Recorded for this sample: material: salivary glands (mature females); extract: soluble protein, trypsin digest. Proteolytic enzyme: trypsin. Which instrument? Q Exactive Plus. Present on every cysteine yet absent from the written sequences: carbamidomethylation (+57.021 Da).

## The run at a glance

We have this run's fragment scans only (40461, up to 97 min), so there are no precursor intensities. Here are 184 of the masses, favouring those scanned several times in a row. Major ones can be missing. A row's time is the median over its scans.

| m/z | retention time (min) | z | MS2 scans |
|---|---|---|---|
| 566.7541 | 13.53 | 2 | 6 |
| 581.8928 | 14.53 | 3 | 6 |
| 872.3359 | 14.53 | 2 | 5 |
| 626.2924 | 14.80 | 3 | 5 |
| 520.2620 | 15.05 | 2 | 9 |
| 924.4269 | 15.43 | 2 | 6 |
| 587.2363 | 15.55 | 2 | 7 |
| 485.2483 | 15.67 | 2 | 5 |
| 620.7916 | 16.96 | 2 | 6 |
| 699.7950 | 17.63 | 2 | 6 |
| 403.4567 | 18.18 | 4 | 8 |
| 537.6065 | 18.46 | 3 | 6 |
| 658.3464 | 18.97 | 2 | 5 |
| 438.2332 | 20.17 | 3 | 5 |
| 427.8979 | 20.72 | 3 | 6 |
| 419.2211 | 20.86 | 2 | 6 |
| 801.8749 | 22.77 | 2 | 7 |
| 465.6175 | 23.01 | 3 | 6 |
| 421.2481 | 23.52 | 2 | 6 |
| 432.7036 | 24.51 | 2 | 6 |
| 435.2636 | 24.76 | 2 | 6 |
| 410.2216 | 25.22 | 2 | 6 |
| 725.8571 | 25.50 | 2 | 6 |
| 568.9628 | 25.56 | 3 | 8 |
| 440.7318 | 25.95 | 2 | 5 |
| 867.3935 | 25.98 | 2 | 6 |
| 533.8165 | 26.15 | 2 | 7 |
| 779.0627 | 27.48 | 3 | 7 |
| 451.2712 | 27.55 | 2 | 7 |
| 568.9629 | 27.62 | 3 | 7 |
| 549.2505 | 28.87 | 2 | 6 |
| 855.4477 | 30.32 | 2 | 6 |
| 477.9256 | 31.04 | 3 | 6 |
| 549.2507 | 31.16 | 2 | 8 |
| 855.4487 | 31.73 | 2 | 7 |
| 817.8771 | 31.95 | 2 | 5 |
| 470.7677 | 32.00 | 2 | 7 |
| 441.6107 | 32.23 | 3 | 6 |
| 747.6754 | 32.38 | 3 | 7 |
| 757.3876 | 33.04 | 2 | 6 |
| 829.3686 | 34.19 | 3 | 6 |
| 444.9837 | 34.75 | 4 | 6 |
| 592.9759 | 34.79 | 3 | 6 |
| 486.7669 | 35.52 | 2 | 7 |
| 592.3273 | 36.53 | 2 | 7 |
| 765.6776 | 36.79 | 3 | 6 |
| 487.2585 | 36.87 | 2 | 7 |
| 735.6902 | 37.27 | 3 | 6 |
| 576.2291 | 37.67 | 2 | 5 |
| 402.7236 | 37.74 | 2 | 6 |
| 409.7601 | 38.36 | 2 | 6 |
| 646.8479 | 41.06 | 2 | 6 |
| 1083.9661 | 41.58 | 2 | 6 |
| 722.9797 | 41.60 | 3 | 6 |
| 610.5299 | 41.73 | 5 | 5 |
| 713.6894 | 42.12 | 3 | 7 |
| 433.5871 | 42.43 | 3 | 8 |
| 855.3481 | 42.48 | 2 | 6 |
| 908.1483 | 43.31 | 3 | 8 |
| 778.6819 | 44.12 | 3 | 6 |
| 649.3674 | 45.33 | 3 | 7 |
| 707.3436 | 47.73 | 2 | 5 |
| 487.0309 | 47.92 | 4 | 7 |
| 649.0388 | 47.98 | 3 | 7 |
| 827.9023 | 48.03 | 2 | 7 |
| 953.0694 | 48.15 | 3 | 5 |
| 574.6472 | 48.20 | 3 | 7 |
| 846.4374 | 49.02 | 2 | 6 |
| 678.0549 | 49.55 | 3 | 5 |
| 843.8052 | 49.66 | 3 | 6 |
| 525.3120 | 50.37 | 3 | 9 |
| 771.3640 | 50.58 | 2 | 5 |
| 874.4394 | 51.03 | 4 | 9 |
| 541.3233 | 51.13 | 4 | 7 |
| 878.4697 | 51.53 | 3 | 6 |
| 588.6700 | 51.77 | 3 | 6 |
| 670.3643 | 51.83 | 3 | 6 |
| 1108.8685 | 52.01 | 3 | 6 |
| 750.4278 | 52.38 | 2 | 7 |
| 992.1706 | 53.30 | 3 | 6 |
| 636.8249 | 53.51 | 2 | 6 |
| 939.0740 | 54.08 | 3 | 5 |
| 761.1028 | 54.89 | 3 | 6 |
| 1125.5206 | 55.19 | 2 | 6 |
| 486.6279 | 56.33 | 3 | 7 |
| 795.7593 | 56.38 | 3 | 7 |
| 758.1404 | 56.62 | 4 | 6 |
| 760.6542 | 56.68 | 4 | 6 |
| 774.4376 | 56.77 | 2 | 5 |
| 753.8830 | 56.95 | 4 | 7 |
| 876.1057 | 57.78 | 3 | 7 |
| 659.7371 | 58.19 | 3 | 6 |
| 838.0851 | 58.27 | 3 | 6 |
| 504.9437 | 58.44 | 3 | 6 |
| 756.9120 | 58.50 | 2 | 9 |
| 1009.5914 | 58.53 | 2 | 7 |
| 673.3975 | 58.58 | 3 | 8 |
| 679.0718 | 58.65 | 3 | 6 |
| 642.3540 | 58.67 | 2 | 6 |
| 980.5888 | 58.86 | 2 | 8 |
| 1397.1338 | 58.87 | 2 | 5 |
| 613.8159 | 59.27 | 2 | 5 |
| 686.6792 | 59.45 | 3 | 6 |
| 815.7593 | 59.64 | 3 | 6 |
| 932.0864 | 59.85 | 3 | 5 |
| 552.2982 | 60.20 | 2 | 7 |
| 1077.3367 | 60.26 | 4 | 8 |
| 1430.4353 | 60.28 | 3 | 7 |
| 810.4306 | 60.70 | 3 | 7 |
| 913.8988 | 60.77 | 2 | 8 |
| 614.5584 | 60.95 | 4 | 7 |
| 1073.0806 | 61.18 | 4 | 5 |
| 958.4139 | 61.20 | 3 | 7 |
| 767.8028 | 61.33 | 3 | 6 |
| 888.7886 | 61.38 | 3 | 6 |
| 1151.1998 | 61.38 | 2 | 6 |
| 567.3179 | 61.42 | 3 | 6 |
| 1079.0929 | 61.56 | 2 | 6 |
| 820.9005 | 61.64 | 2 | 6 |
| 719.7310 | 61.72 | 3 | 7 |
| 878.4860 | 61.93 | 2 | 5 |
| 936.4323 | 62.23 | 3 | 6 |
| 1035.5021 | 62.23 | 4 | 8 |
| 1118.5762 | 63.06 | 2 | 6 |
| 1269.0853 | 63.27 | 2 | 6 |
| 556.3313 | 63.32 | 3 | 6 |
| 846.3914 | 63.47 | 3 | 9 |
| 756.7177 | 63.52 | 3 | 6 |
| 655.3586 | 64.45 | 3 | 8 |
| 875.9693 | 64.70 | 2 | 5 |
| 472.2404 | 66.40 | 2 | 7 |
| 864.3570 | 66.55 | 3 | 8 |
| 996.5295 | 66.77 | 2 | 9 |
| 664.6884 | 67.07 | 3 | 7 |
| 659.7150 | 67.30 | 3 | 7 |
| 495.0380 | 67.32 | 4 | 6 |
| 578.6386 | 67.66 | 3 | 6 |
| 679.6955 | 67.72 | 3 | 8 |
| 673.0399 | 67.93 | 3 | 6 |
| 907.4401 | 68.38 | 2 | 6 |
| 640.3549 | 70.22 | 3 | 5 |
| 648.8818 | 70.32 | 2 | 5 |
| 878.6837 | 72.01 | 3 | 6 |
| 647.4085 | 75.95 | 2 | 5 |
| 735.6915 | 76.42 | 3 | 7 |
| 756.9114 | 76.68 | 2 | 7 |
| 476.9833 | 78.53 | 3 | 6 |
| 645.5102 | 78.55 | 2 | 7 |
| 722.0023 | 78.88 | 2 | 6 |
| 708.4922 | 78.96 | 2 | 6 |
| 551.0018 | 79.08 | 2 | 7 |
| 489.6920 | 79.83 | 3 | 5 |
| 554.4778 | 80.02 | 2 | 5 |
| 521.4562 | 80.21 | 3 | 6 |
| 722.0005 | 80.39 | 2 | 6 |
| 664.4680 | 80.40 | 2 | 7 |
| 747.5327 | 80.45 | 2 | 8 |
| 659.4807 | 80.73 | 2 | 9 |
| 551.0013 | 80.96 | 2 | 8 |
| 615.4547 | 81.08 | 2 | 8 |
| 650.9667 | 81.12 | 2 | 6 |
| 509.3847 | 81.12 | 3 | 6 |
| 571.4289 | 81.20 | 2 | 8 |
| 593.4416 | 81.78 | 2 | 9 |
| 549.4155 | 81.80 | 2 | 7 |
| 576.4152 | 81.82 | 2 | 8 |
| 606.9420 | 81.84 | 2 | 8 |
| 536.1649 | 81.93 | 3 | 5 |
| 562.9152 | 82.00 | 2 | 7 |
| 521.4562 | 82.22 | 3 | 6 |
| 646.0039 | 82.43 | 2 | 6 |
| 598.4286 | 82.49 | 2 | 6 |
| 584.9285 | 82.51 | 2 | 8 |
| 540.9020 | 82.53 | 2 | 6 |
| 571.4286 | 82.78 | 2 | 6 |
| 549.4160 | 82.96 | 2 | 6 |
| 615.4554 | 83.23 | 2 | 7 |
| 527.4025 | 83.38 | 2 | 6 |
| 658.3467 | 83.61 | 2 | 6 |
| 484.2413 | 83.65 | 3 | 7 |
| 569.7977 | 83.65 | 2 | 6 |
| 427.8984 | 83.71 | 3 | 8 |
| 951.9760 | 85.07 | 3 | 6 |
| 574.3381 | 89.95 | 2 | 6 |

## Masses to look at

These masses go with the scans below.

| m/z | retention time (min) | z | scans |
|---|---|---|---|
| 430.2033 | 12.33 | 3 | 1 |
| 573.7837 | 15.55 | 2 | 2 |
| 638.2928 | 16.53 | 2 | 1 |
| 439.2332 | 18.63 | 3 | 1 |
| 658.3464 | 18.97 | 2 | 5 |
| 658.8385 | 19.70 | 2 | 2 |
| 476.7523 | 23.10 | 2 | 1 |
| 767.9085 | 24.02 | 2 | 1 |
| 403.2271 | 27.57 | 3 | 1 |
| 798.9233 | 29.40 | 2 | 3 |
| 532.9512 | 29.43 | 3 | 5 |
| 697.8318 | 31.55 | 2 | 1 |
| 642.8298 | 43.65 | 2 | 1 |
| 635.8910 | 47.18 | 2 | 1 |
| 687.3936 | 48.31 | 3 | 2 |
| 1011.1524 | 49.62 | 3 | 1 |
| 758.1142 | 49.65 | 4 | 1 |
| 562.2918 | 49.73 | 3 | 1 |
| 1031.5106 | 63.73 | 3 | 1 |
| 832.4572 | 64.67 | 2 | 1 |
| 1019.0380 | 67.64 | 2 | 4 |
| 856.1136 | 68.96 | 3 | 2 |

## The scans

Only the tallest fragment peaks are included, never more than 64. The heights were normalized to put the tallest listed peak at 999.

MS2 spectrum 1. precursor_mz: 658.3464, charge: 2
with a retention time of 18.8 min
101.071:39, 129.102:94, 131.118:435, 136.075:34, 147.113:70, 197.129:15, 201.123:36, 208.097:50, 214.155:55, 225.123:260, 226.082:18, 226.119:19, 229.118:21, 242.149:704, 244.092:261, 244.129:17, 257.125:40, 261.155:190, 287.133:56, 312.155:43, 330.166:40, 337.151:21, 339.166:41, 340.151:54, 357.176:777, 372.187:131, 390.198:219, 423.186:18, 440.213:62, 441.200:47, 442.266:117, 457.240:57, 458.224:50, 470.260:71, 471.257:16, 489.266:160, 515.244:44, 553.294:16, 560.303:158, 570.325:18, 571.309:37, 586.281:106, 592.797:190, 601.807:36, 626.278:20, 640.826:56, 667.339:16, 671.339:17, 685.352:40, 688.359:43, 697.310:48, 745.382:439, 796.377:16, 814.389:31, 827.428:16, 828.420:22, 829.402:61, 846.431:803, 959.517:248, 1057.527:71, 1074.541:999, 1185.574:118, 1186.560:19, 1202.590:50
Putative peptide: IQEVTGQAVENK, very strong, 99%
Ions assigned: 101.071 [immonium Q], 129.102 [y1-H2O], 147.113 [y1], 201.123 [int(VT)], 214.155 [a2], 225.123 [b2-NH3], 226.082 [int(EN-H2O)], 229.118 [int(EV)], 242.149 [b2], 244.092 [int(EN)], 244.129 [y2-NH3], 257.125 [int(GQA)], 261.155 [y2], 287.133 [int(TGQ)], 312.155 [int(EVT-H2O)], 330.166 [int(EVT)], 339.166 [int(QEV-H2O)], 357.176 [int(QEV)], 372.187 [y3-H2O], 390.198 [y3], 442.266 [a4], 458.224 [int(QEVT)], 470.260 [b4], 471.257 [y4-H2O], 489.266 [y4], 553.294 [b5-H2O], 560.303 [y5], 571.309 [b5], 592.797 [y11-H2O^2], 601.807 [y11^2], 671.339 [y6-NH3], 688.359 [y6], 745.382 [y7], 827.428 [b8], 828.420 [y8-H2O], 829.402 [y8-NH3], 846.431 [y8], 1074.541 [y10], 1185.574 [y11-NH3], 1202.590 [y11]

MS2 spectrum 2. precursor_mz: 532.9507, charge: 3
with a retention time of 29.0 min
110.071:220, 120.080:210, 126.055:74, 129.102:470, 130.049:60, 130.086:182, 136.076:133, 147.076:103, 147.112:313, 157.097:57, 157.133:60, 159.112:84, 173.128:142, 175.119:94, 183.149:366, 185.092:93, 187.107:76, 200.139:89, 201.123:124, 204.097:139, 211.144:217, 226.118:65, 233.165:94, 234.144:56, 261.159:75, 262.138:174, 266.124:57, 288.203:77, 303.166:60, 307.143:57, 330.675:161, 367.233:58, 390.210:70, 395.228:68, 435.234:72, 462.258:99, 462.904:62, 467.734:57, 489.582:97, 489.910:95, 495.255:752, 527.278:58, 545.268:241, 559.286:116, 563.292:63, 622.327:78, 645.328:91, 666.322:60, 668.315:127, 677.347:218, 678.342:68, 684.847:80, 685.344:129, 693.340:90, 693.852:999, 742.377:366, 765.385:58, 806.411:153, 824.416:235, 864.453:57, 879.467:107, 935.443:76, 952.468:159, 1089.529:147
Putative peptide: IPPSIHQFSQSLDK, very strong, 99%
Ions assigned: 110.071 [immonium H], 120.080 [immonium F], 129.102 [y1-H2O], 130.086 [y1-NH3], 147.112 [y1], 157.097 [int(PS-CO)], 173.128 [int(SI-CO)], 183.149 [a2], 185.092 [int(PS)], 201.123 [int(SI)], 211.144 [b2], 262.138 [y2], 266.124 [int(HQ)], 367.233 [a4], 395.228 [b4], 435.234 [int(PSIH)], 462.258 [y4], 462.904 [y12^3], 467.734 [y8-H2O^2], 495.255 [y13^3], 527.278 [precursor-NH3^3], 545.268 [y9^2], 559.286 [b10-H2O^2], 563.292 [int(PSIHQ)], 645.328 [y11^2], 677.347 [y6], 684.847 [y12-H2O^2], 685.344 [y12-NH3^2], 693.852 [y12^2], 742.377 [y13^2], 806.411 [y7-H2O], 824.416 [y7], 935.443 [y8-NH3], 952.468 [y8], 1089.529 [y9]

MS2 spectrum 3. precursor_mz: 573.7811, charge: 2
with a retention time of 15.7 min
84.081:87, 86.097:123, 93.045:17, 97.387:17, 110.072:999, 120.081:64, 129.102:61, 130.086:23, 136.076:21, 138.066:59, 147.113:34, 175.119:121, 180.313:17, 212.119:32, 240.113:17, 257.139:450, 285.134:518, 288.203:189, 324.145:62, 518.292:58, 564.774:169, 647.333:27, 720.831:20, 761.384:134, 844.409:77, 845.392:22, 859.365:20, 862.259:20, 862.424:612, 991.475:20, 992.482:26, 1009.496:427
Putative peptide: HFTNETELR, very strong, 99%
Ions assigned: 86.097 [immonium L/I], 110.072 [immonium H], 120.081 [immonium F], 175.119 [y1], 257.139 [a2], 285.134 [b2], 288.203 [y2], 518.292 [y4], 564.774 [precursor-H2O^2], 647.333 [y5], 761.384 [y6], 844.409 [y7-H2O], 845.392 [y7-NH3], 859.365 [b7], 862.424 [y7], 991.475 [y8-H2O], 1009.496 [y8]

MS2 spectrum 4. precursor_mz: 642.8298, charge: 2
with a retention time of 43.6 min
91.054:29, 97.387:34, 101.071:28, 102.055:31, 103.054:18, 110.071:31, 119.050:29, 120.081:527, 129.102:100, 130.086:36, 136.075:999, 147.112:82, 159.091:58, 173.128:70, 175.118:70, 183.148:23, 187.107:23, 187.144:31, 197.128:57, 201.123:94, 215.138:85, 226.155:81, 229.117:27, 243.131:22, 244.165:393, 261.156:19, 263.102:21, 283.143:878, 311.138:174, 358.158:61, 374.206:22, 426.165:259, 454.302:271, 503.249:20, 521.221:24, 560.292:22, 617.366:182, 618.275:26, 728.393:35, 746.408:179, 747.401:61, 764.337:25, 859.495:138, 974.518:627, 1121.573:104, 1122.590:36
Putative peptide: YFDIEYPLPK, very strong, 99%
Ions assigned: 102.055 [immonium E], 120.081 [immonium F], 129.102 [y1-H2O], 130.086 [y1-NH3], 136.075 [immonium Y], 147.112 [y1], 201.123 [int(DI-CO)], 215.138 [int(IE-CO)], 226.155 [y2-H2O], 229.117 [int(DI)], 243.131 [int(IE)], 244.165 [y2], 263.102 [int(FD)], 283.143 [a2], 311.138 [b2], 358.158 [int(DIE)], 374.206 [int(YPL)], 426.165 [b3], 454.302 [y4], 503.249 [int(IEYP)], 521.221 [int(DIEY)], 617.366 [y5], 728.393 [y6-H2O], 746.408 [y6], 859.495 [y7], 974.518 [y8]

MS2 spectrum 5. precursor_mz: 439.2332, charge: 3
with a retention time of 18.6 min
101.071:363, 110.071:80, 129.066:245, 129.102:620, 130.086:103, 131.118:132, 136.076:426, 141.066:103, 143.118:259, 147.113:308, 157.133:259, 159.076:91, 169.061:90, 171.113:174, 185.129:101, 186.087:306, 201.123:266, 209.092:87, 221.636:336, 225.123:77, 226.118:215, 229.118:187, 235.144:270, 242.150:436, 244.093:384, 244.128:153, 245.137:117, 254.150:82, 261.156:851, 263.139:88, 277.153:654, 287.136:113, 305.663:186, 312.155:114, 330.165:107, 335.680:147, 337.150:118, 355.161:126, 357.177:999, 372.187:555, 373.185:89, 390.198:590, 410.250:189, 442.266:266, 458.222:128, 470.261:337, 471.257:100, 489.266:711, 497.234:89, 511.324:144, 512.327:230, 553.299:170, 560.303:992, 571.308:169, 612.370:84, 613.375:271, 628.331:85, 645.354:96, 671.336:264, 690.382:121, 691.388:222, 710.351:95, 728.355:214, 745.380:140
Same neutral mass as scan 1, in a different charge state and at about the same time. Shared peaks include scan 1's b4, b5, y1, y2, y3, y4, y5 and y7.
Putative peptide: IQEVTGQAVENK, very strong, 99%
Ions assigned: 101.071 [immonium Q], 129.102 [y1-H2O], 130.086 [y1-NH3], 141.066 [int(TG-H2O)], 143.118 [int(AV-CO)], 147.113 [y1], 159.076 [int(TG)], 171.113 [int(AV)], 186.087 [int(GQ)], 201.123 [int(VT)], 225.123 [b2-NH3], 229.118 [int(EV)], 242.150 [b2], 244.093 [int(EN)], 244.128 [y2-NH3], 245.137 [y4^2], 261.156 [y2], 287.136 [int(TGQ)], 312.155 [int(EVT-H2O)], 330.165 [int(EVT)], 335.680 [y6-H2O^2], 357.177 [int(QEV)], 372.187 [y3-H2O], 390.198 [y3], 442.266 [a4], 458.222 [int(QEVT)], 470.261 [b4], 471.257 [y4-H2O], 489.266 [y4], 553.299 [b5-H2O], 560.303 [y5], 571.308 [b5], 628.331 [b6], 671.336 [y6-NH3], 728.355 [y7-NH3], 745.380 [y7]

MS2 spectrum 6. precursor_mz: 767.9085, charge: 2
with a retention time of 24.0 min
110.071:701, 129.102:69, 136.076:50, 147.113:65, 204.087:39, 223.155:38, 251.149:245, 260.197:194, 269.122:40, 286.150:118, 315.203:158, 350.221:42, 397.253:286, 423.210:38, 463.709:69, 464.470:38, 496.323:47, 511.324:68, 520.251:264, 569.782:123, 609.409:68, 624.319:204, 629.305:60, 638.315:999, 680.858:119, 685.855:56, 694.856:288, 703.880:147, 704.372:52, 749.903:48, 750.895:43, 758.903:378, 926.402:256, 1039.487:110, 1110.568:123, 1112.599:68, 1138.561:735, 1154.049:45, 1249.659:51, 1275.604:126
Putative peptide: ERHPGSFDIVHIK, very strong, 99%
Ions assigned: 110.071 [immonium H], 129.102 [y1-H2O], 147.113 [y1], 223.155 [int(HI-CO)], 251.149 [int(HI)], 260.197 [y2], 269.122 [b2-NH3], 286.150 [b2], 350.221 [int(IVH)], 397.253 [y3], 423.210 [b3], 463.709 [b8^2], 496.323 [y4], 520.251 [b9^2], 569.782 [b10^2], 609.409 [y5], 629.305 [b11-H2O^2], 638.315 [b11^2], 685.855 [b12-H2O^2], 694.856 [b12^2], 758.903 [precursor-H2O^2], 926.402 [b8], 1039.487 [b9], 1110.568 [a10], 1112.599 [y10], 1138.561 [b10], 1249.659 [y11], 1275.604 [b11]

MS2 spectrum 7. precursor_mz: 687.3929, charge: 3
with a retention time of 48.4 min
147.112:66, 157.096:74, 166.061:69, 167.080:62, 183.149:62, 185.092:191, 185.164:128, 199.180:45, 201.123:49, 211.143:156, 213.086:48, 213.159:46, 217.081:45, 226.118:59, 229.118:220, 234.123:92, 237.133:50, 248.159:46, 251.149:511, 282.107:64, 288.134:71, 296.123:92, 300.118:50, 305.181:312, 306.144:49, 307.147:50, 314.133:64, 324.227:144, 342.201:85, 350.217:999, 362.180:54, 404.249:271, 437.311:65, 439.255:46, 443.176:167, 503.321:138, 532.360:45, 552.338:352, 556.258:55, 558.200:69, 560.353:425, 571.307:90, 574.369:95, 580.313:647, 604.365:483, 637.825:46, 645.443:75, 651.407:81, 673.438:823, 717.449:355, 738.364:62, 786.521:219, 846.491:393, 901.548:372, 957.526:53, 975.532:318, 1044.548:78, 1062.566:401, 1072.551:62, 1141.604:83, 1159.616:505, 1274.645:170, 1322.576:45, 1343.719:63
Putative peptide: none found

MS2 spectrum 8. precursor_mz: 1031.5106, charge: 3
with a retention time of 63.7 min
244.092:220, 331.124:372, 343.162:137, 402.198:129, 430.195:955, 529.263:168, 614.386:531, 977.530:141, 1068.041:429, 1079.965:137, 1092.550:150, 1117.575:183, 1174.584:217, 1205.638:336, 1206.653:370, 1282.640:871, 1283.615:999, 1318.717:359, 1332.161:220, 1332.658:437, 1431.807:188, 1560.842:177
Putative peptide: unknown

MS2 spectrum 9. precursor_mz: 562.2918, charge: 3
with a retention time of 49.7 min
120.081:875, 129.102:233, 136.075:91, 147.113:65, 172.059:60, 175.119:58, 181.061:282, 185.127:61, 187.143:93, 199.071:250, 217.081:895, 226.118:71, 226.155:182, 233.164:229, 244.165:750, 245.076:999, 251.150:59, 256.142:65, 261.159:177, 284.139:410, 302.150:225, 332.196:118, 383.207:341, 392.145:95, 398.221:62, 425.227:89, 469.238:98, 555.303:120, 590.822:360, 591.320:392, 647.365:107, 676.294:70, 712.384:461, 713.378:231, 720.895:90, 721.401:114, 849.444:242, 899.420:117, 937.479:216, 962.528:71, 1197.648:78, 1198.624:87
Putative peptide: DEFLAFLHPEEIPK, very strong, 99%
Ions assigned: 120.081 [immonium F], 129.102 [y1-H2O], 147.113 [y1], 185.127 [int(LA)], 217.081 [a2], 226.155 [y2-H2O], 233.164 [int(FL-CO)], 244.165 [y2], 245.076 [b2], 251.150 [int(LH)], 261.159 [int(FL)], 332.196 [int(FLA)], 392.145 [b3], 425.227 [y7^2], 555.303 [y9^2], 590.822 [y10^2], 591.320 [y10^2 13C], 647.365 [y11^2], 712.384 [y6], 720.895 [y12^2], 721.401 [y12^2 13C], 849.444 [y7], 962.528 [y8]

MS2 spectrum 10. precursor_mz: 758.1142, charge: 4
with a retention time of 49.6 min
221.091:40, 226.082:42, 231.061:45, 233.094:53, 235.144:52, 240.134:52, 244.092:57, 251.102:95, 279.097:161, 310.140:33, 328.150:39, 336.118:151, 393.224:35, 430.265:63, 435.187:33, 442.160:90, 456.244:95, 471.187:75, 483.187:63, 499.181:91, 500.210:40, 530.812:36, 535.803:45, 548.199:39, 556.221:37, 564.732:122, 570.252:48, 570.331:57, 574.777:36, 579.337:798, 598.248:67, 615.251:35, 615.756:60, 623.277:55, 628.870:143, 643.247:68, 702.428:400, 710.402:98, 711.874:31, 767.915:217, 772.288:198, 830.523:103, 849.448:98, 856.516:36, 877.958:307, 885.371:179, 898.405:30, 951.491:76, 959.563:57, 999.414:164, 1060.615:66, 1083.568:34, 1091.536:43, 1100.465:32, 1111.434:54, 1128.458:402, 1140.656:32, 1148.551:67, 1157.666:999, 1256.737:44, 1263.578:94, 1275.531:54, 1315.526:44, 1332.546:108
Putative peptide: DDFQHELNEFGYDYVPTEKPIVFAR, very strong, 99%
Ions assigned: 221.091 [int(GY)], 226.082 [int(NE-H2O)], 231.061 [b2], 244.092 [int(NE)], 251.102 [int(YD-CO)], 279.097 [int(YD)], 310.140 [int(PTE-H2O)], 328.150 [int(PTE)], 336.118 [int(GYD)], 393.224 [y3], 442.160 [int(YDY)], 456.244 [int(PTEK)], 483.187 [int(FGYD)], 499.181 [int(GYDY)], 500.210 [b8^2], 530.812 [y9^2], 556.221 [b9-NH3^2], 564.732 [b9^2], 570.331 [y10-H2O^2], 579.337 [y10^2], 615.251 [a5], 628.870 [y11^2], 643.247 [b5], 702.428 [y6], 710.402 [y12^2], 767.915 [y13^2], 772.288 [b6], 830.523 [y7], 849.448 [y14^2], 877.958 [y15^2], 885.371 [b7], 951.491 [y16^2], 959.563 [y8], 999.414 [b8], 1060.615 [y9], 1100.465 [b18^2], 1111.434 [b9-NH3], 1128.458 [b9], 1157.666 [y10], 1256.737 [y11], 1275.531 [b10], 1315.526 [b11-NH3], 1332.546 [b11]

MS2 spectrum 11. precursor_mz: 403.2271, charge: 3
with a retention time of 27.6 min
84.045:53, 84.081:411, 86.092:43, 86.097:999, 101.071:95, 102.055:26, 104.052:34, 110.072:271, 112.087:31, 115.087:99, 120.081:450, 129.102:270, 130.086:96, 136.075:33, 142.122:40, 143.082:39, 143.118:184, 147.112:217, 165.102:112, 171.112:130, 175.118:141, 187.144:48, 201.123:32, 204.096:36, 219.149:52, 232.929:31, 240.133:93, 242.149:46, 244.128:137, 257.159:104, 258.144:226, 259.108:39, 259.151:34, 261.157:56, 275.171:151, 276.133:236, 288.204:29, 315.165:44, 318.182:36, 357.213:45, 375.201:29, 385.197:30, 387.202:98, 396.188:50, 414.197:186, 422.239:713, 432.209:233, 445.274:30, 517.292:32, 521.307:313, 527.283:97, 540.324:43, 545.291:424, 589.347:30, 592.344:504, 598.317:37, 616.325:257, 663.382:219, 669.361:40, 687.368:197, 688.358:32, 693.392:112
Putative peptide: KETGVTAFINK, strong, 90%
Ions assigned: 84.045 [immonium E-H2O], 84.081 [immonium K-NH3], 86.097 [immonium L/I], 102.055 [immonium E], 120.081 [immonium F], 129.102 [y1-H2O], 130.086 [y1-NH3], 147.112 [y1], 201.123 [int(VT)], 240.133 [b2-H2O], 244.128 [y2-NH3], 258.144 [b2], 261.157 [y2], 357.213 [y3-NH3], 375.201 [int(FIN)], 521.307 [y4], 592.344 [y5], 598.317 [b6-H2O], 616.325 [b6], 669.361 [b7-H2O], 687.368 [b7], 693.392 [y6]

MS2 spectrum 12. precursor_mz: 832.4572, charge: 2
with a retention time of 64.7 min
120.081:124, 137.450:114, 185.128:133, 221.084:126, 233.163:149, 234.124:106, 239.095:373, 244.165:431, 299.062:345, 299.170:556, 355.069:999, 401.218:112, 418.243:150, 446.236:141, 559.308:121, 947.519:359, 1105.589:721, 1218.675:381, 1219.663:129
Putative peptide: LANFLSAFLQISDPK, very strong, 99%
Ions assigned: 120.081 [immonium F], 185.128 [b2], 244.165 [y2], 299.170 [b3], 418.243 [a4], 446.236 [b4], 559.308 [y5], 947.519 [y8], 1105.589 [b10], 1218.675 [b11]

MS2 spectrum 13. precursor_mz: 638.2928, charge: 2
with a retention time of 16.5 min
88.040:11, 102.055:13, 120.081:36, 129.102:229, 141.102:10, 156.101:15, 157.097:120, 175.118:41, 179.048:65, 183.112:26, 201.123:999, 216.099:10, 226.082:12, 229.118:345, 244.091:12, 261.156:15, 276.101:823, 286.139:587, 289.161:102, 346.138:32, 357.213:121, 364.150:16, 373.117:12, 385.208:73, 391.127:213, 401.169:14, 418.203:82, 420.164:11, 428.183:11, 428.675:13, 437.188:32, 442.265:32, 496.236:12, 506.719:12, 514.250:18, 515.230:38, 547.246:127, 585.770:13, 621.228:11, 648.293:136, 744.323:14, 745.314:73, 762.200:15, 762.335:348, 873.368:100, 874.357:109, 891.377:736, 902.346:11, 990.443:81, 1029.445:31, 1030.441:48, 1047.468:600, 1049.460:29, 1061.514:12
Putative peptide: DIGVENTEENR, very strong, 99%
Ions assigned: 88.040 [a1], 102.055 [immonium E], 129.102 [int(GV-CO)], 157.097 [int(GV)], 175.118 [y1], 201.123 [a2], 216.099 [int(NT)], 226.082 [int(EN-H2O)], 229.118 [b2], 244.091 [int(EN)], 286.139 [b3], 289.161 [y2], 357.213 [a4], 385.208 [b4], 418.203 [y3], 437.188 [y7-H2O^2], 496.236 [b5-H2O], 514.250 [b5], 515.230 [y9-H2O^2], 547.246 [y4], 648.293 [y5], 744.323 [y6-H2O], 745.314 [y6-NH3], 762.335 [y6], 873.368 [y7-H2O], 874.357 [y7-NH3], 891.377 [y7], 990.443 [y8], 1030.441 [y9-NH3], 1047.468 [y9]

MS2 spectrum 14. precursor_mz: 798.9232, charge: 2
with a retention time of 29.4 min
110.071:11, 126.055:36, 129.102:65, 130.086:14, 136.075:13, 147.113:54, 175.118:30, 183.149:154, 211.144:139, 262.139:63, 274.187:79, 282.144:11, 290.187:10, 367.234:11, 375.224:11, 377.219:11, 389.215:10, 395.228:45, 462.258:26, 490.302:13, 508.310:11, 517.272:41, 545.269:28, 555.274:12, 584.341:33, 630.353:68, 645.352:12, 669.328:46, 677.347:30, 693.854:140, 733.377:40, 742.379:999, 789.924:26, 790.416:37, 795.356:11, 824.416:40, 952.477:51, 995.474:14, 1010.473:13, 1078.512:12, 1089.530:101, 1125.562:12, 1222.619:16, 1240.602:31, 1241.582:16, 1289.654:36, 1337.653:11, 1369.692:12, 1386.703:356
Same neutral mass as scan 2, in a different charge state and at about the same time. Recurring here: scan 2's y4, y6, y7, y8, y9, y9^2, y12^2 and y13^2.
Putative peptide: IPPSIHQFSQSLDK, very strong, 99%
Ions assigned: 110.071 [immonium H], 129.102 [y1-H2O], 130.086 [y1-NH3], 147.113 [y1], 183.149 [a2], 211.144 [b2], 262.139 [y2], 282.144 [int(PPS)], 290.187 [b3-H2O], 367.234 [a4], 375.224 [y3], 377.219 [b4-H2O], 395.228 [b4], 462.258 [y4], 490.302 [b5-H2O], 508.310 [b5], 545.269 [y9^2], 677.347 [y6], 693.854 [y12^2], 733.377 [y13-H2O^2], 742.379 [y13^2], 789.924 [precursor-H2O^2], 790.416 [precursor-NH3^2], 824.416 [y7], 952.477 [y8], 1089.530 [y9], 1222.619 [b11], 1289.654 [y11], 1386.703 [y12]

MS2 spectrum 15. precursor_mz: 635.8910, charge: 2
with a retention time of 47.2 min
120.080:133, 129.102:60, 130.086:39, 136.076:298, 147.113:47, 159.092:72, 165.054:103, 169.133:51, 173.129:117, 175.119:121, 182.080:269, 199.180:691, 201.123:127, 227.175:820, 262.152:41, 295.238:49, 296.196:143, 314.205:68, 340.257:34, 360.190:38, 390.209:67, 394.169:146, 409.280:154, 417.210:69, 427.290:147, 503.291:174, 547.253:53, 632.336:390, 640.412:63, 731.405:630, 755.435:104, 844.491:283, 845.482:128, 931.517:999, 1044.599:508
Putative peptide: LLISLVELQSR, very strong, 99%
Ions assigned: 173.129 [int(IS-CO)], 175.119 [y1], 199.180 [a2], 201.123 [int(IS)], 227.175 [b2], 262.152 [y2], 296.196 [int(LIS-H2O)], 314.205 [int(LIS)], 340.257 [b3], 390.209 [y3], 409.280 [b4-H2O], 427.290 [b4], 503.291 [y4], 632.336 [y5], 731.405 [y6], 844.491 [y7], 931.517 [y8], 1044.599 [y9]

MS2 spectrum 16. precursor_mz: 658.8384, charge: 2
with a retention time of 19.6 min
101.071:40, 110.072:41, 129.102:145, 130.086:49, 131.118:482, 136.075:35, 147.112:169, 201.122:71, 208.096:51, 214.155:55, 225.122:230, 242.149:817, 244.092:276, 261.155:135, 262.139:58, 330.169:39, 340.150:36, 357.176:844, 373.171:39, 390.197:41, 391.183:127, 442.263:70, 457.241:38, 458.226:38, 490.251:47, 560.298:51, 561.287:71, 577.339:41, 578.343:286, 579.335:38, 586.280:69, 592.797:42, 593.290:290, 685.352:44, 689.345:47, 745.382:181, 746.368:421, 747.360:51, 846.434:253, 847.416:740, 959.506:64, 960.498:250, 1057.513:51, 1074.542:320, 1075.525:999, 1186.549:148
Relative to scan 1, this peptide measures about 0.98 Da heavier. Recurring here: scan 1's b2 and y1. Shifted by that mass: scan 1's y2 to 262.139, y3 to 391.183, y4 to 490.251, y5 to 561.287, y6 to 689.345.
Putative peptide: IQEVTGQAVEN[Deamidated]K, very strong, 98%
Ions assigned: 101.071 [immonium Q], 129.102 [y1-H2O], 130.086 [y1-NH3], 147.112 [y1], 201.122 [int(VT)], 214.155 [a2], 225.122 [b2-NH3], 242.149 [b2], 262.139 [y2], 357.176 [int(QEV)], 373.171 [y3-H2O], 391.183 [y3], 458.226 [int(QEVT)], 490.251 [y4], 561.287 [y5], 593.290 [y11-H2O^2], 689.345 [y6], 746.368 [y7], 847.416 [y8], 1057.513 [y10-H2O], 1075.525 [y10], 1186.549 [y11-NH3]

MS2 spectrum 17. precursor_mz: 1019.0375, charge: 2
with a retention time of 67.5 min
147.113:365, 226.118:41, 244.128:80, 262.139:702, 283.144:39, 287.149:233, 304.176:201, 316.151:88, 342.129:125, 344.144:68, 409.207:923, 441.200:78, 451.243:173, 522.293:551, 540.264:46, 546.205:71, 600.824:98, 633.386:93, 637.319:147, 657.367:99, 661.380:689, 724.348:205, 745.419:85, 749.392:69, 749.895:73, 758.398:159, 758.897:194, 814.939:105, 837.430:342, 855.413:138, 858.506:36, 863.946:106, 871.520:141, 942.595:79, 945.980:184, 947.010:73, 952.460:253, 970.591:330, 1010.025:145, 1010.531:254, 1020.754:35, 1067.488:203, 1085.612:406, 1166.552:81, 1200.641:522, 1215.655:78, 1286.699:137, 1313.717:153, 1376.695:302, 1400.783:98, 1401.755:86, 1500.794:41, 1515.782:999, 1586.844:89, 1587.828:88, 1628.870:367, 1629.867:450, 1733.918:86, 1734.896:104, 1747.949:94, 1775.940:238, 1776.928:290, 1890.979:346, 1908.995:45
Putative peptide: not identified

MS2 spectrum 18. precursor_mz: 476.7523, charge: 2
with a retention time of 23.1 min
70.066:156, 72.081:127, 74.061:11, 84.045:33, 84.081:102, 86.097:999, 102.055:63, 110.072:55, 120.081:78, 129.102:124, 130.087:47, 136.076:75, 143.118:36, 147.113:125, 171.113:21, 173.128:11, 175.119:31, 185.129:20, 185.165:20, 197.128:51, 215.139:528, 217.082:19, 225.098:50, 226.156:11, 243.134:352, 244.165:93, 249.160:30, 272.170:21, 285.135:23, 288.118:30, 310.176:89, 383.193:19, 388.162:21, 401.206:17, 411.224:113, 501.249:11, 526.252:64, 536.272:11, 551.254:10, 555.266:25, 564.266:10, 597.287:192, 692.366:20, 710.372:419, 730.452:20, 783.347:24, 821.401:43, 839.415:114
Putative peptide: LEIADTYK, very strong, 99%
Ions assigned: 74.061 [immonium T], 84.045 [immonium E-H2O], 84.081 [immonium K-NH3], 86.097 [immonium L/I], 102.055 [immonium E], 129.102 [y1-H2O], 130.087 [y1-NH3], 136.076 [immonium Y], 147.113 [y1], 185.129 [int(IA)], 215.139 [a2], 217.082 [int(DT)], 243.134 [b2], 288.118 [int(ADT)], 310.176 [y2], 401.206 [int(IADT)], 411.224 [y3], 526.252 [y4], 597.287 [y5], 692.366 [y6-H2O], 710.372 [y6], 821.401 [y7-H2O], 839.415 [y7]

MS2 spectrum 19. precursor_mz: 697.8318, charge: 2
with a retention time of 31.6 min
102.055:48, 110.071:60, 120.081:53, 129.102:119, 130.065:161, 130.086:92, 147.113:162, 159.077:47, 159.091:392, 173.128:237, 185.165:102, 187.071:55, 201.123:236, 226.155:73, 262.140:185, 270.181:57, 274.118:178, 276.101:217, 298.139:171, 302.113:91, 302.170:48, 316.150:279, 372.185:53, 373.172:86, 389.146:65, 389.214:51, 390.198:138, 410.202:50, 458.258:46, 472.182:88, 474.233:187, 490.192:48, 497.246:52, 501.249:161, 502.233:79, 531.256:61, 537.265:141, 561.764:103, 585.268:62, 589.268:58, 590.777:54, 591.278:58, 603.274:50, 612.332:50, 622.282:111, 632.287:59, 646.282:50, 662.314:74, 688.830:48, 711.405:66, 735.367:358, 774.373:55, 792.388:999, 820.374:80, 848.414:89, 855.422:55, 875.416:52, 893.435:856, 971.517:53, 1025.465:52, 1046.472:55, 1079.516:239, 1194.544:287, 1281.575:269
Putative peptide: ISDWTGPTFQDK, very strong, 99%
Ions assigned: 120.081 [immonium F], 129.102 [y1-H2O], 130.086 [y1-NH3], 147.113 [y1], 159.077 [int(TG)], 159.091 [immonium W], 173.128 [a2], 201.123 [b2], 262.140 [y2], 274.118 [int(DW-CO)], 298.139 [b3-H2O], 302.113 [int(DW)], 316.150 [b3], 372.185 [y3-H2O], 373.172 [y3-NH3], 389.146 [int(SDW)], 390.198 [y3], 474.233 [a4], 490.192 [int(SDWT)], 502.233 [b4], 531.256 [y9-H2O^2], 537.265 [y4], 585.268 [b5-H2O], 603.274 [b5], 632.287 [y11-H2O^2], 688.830 [precursor-H2O^2], 735.367 [y6], 774.373 [y7-H2O], 792.388 [y7], 893.435 [y8], 1079.516 [y9], 1194.544 [y10], 1281.575 [y11]

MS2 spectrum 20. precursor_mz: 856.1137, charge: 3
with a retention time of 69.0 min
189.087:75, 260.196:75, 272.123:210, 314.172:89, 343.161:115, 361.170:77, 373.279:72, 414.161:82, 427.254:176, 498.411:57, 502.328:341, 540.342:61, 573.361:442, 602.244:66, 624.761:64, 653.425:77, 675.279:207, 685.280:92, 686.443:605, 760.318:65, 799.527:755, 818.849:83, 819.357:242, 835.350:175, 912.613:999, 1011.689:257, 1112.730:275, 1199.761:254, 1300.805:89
Putative peptide: TSTAMDDITGDGTTSTVLLIAELLK, very strong, 99%
Ions assigned: 189.087 [b2], 260.196 [y2], 272.123 [b3-H2O], 314.172 [int(IAE)], 343.161 [b4-H2O], 361.170 [b4], 373.279 [y3], 427.254 [int(LIAE)], 502.328 [y4], 573.361 [y5], 686.443 [y6], 799.527 [y7], 835.350 [b8], 912.613 [y8], 1011.689 [y9], 1112.730 [y10], 1199.761 [y11], 1300.805 [y12]

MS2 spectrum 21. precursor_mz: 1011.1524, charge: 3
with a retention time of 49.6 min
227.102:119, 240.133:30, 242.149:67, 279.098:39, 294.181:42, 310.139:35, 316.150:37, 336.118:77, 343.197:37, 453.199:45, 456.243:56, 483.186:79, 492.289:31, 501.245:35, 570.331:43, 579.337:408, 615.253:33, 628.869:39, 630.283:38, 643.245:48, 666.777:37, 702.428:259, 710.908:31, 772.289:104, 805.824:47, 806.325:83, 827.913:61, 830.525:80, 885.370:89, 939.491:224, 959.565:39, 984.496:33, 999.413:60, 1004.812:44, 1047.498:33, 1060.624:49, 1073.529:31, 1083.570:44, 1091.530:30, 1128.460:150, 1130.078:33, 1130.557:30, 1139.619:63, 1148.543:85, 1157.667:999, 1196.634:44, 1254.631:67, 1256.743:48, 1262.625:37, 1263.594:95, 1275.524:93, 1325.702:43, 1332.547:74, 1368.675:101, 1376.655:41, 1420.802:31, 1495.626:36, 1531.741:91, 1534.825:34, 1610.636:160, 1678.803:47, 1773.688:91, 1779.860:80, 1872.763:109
Putative peptide: DDFQHELNEFGYDYVPTEKPIVFAR selected as M+2, very strong, 99%
Ions assigned: 279.098 [int(YD)], 336.118 [int(GYD)], 456.243 [int(PTEK)], 483.186 [int(FGYD)], 492.289 [y4], 570.331 [y10-H2O^2], 579.337 [y10^2], 615.253 [a5], 628.869 [y11^2], 643.245 [b5], 666.777 [b11^2], 702.428 [y6], 772.289 [b6], 805.824 [b13^2], 806.325 [b13^2 13C], 830.525 [y7], 885.370 [b7], 959.565 [y8], 999.413 [b8], 1004.812 [precursor-NH3^3], 1060.624 [y9], 1128.460 [b9], 1157.667 [y10], 1256.743 [y11], 1262.625 [y21^2], 1275.524 [b10], 1332.547 [b11], 1534.825 [y13], 1610.636 [b13], 1773.688 [b14], 1872.763 [b15]

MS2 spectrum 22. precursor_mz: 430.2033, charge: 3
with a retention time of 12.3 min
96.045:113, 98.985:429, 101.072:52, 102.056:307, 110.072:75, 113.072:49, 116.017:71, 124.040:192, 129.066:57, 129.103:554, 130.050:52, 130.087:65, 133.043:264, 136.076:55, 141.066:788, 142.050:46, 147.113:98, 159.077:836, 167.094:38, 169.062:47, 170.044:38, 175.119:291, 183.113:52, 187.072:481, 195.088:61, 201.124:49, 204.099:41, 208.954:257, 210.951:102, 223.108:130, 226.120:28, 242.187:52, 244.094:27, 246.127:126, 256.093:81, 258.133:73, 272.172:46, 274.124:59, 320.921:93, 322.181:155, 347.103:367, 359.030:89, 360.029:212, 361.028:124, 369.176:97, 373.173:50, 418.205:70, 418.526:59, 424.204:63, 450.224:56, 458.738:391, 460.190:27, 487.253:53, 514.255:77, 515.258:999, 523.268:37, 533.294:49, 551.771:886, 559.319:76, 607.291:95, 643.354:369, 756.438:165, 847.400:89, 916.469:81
Putative peptide: GEGECIKPQDR, very strong, 99%
Ions assigned: 101.072 [immonium Q], 102.056 [immonium E], 133.043 [immonium C(cam)], 159.077 [a2], 169.062 [b2-H2O], 175.119 [y1], 187.072 [b2], 226.120 [int(PQ)], 242.187 [int(IK)], 244.094 [b3], 246.127 [int(CI-CO)], 258.133 [y4^2], 274.124 [int(CI)], 322.181 [y5^2], 347.103 [int(GEC)], 418.205 [y3], 424.204 [precursor-H2O^3], 450.224 [y7-NH3^2], 458.738 [y7^2], 460.190 [int(GECI)], 514.255 [y8-H2O^2], 515.258 [y4], 551.771 [y9^2], 607.291 [y10-H2O^2], 643.354 [y5], 756.438 [y6], 916.469 [y7]

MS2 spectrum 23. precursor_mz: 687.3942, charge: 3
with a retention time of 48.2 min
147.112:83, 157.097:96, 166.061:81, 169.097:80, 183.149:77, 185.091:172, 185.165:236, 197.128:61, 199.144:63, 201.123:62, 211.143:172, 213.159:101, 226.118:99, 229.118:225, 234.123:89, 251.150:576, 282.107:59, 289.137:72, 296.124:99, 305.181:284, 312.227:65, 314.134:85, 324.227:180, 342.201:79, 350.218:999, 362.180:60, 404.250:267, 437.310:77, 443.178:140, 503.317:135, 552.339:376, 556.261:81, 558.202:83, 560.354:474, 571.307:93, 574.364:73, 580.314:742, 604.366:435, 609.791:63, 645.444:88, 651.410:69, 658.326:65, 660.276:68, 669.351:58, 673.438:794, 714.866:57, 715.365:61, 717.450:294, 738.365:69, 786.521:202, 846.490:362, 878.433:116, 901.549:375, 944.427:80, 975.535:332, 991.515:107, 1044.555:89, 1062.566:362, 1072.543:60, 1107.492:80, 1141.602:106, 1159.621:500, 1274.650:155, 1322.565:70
Putative peptide: unassigned

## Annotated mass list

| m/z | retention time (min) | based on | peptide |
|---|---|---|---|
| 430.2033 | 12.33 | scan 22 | GEGECIKPQDR |
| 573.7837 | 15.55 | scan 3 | HFTNETELR |
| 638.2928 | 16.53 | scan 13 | DIGVENTEENR |
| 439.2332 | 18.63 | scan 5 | IQEVTGQAVENK |
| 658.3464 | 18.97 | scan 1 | IQEVTGQAVENK |
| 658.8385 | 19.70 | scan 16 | IQEVTGQAVEN[Deamidated]K |
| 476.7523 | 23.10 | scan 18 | LEIADTYK |
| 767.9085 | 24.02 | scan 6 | ERHPGSFDIVHIK |
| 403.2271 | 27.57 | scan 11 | KETGVTAFINK |
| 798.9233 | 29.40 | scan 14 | IPPSIHQFSQSLDK |
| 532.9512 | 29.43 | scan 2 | IPPSIHQFSQSLDK |
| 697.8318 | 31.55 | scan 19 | ISDWTGPTFQDK |
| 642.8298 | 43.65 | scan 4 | YFDIEYPLPK |
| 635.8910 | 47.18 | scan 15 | LLISLVELQSR |
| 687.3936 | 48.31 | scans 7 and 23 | unknown |
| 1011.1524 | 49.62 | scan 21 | DDFQHELNEFGYDYVPTEKPIVFAR selected as M+2 |
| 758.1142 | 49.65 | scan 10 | DDFQHELNEFGYDYVPTEKPIVFAR |
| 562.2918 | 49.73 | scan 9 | DEFLAFLHPEEIPK |
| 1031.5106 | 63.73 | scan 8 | unknown |
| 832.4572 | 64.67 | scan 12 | LANFLSAFLQISDPK |
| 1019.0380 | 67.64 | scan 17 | unknown |
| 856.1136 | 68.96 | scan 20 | TSTAMDDITGDGTTSTVLLIAELLK |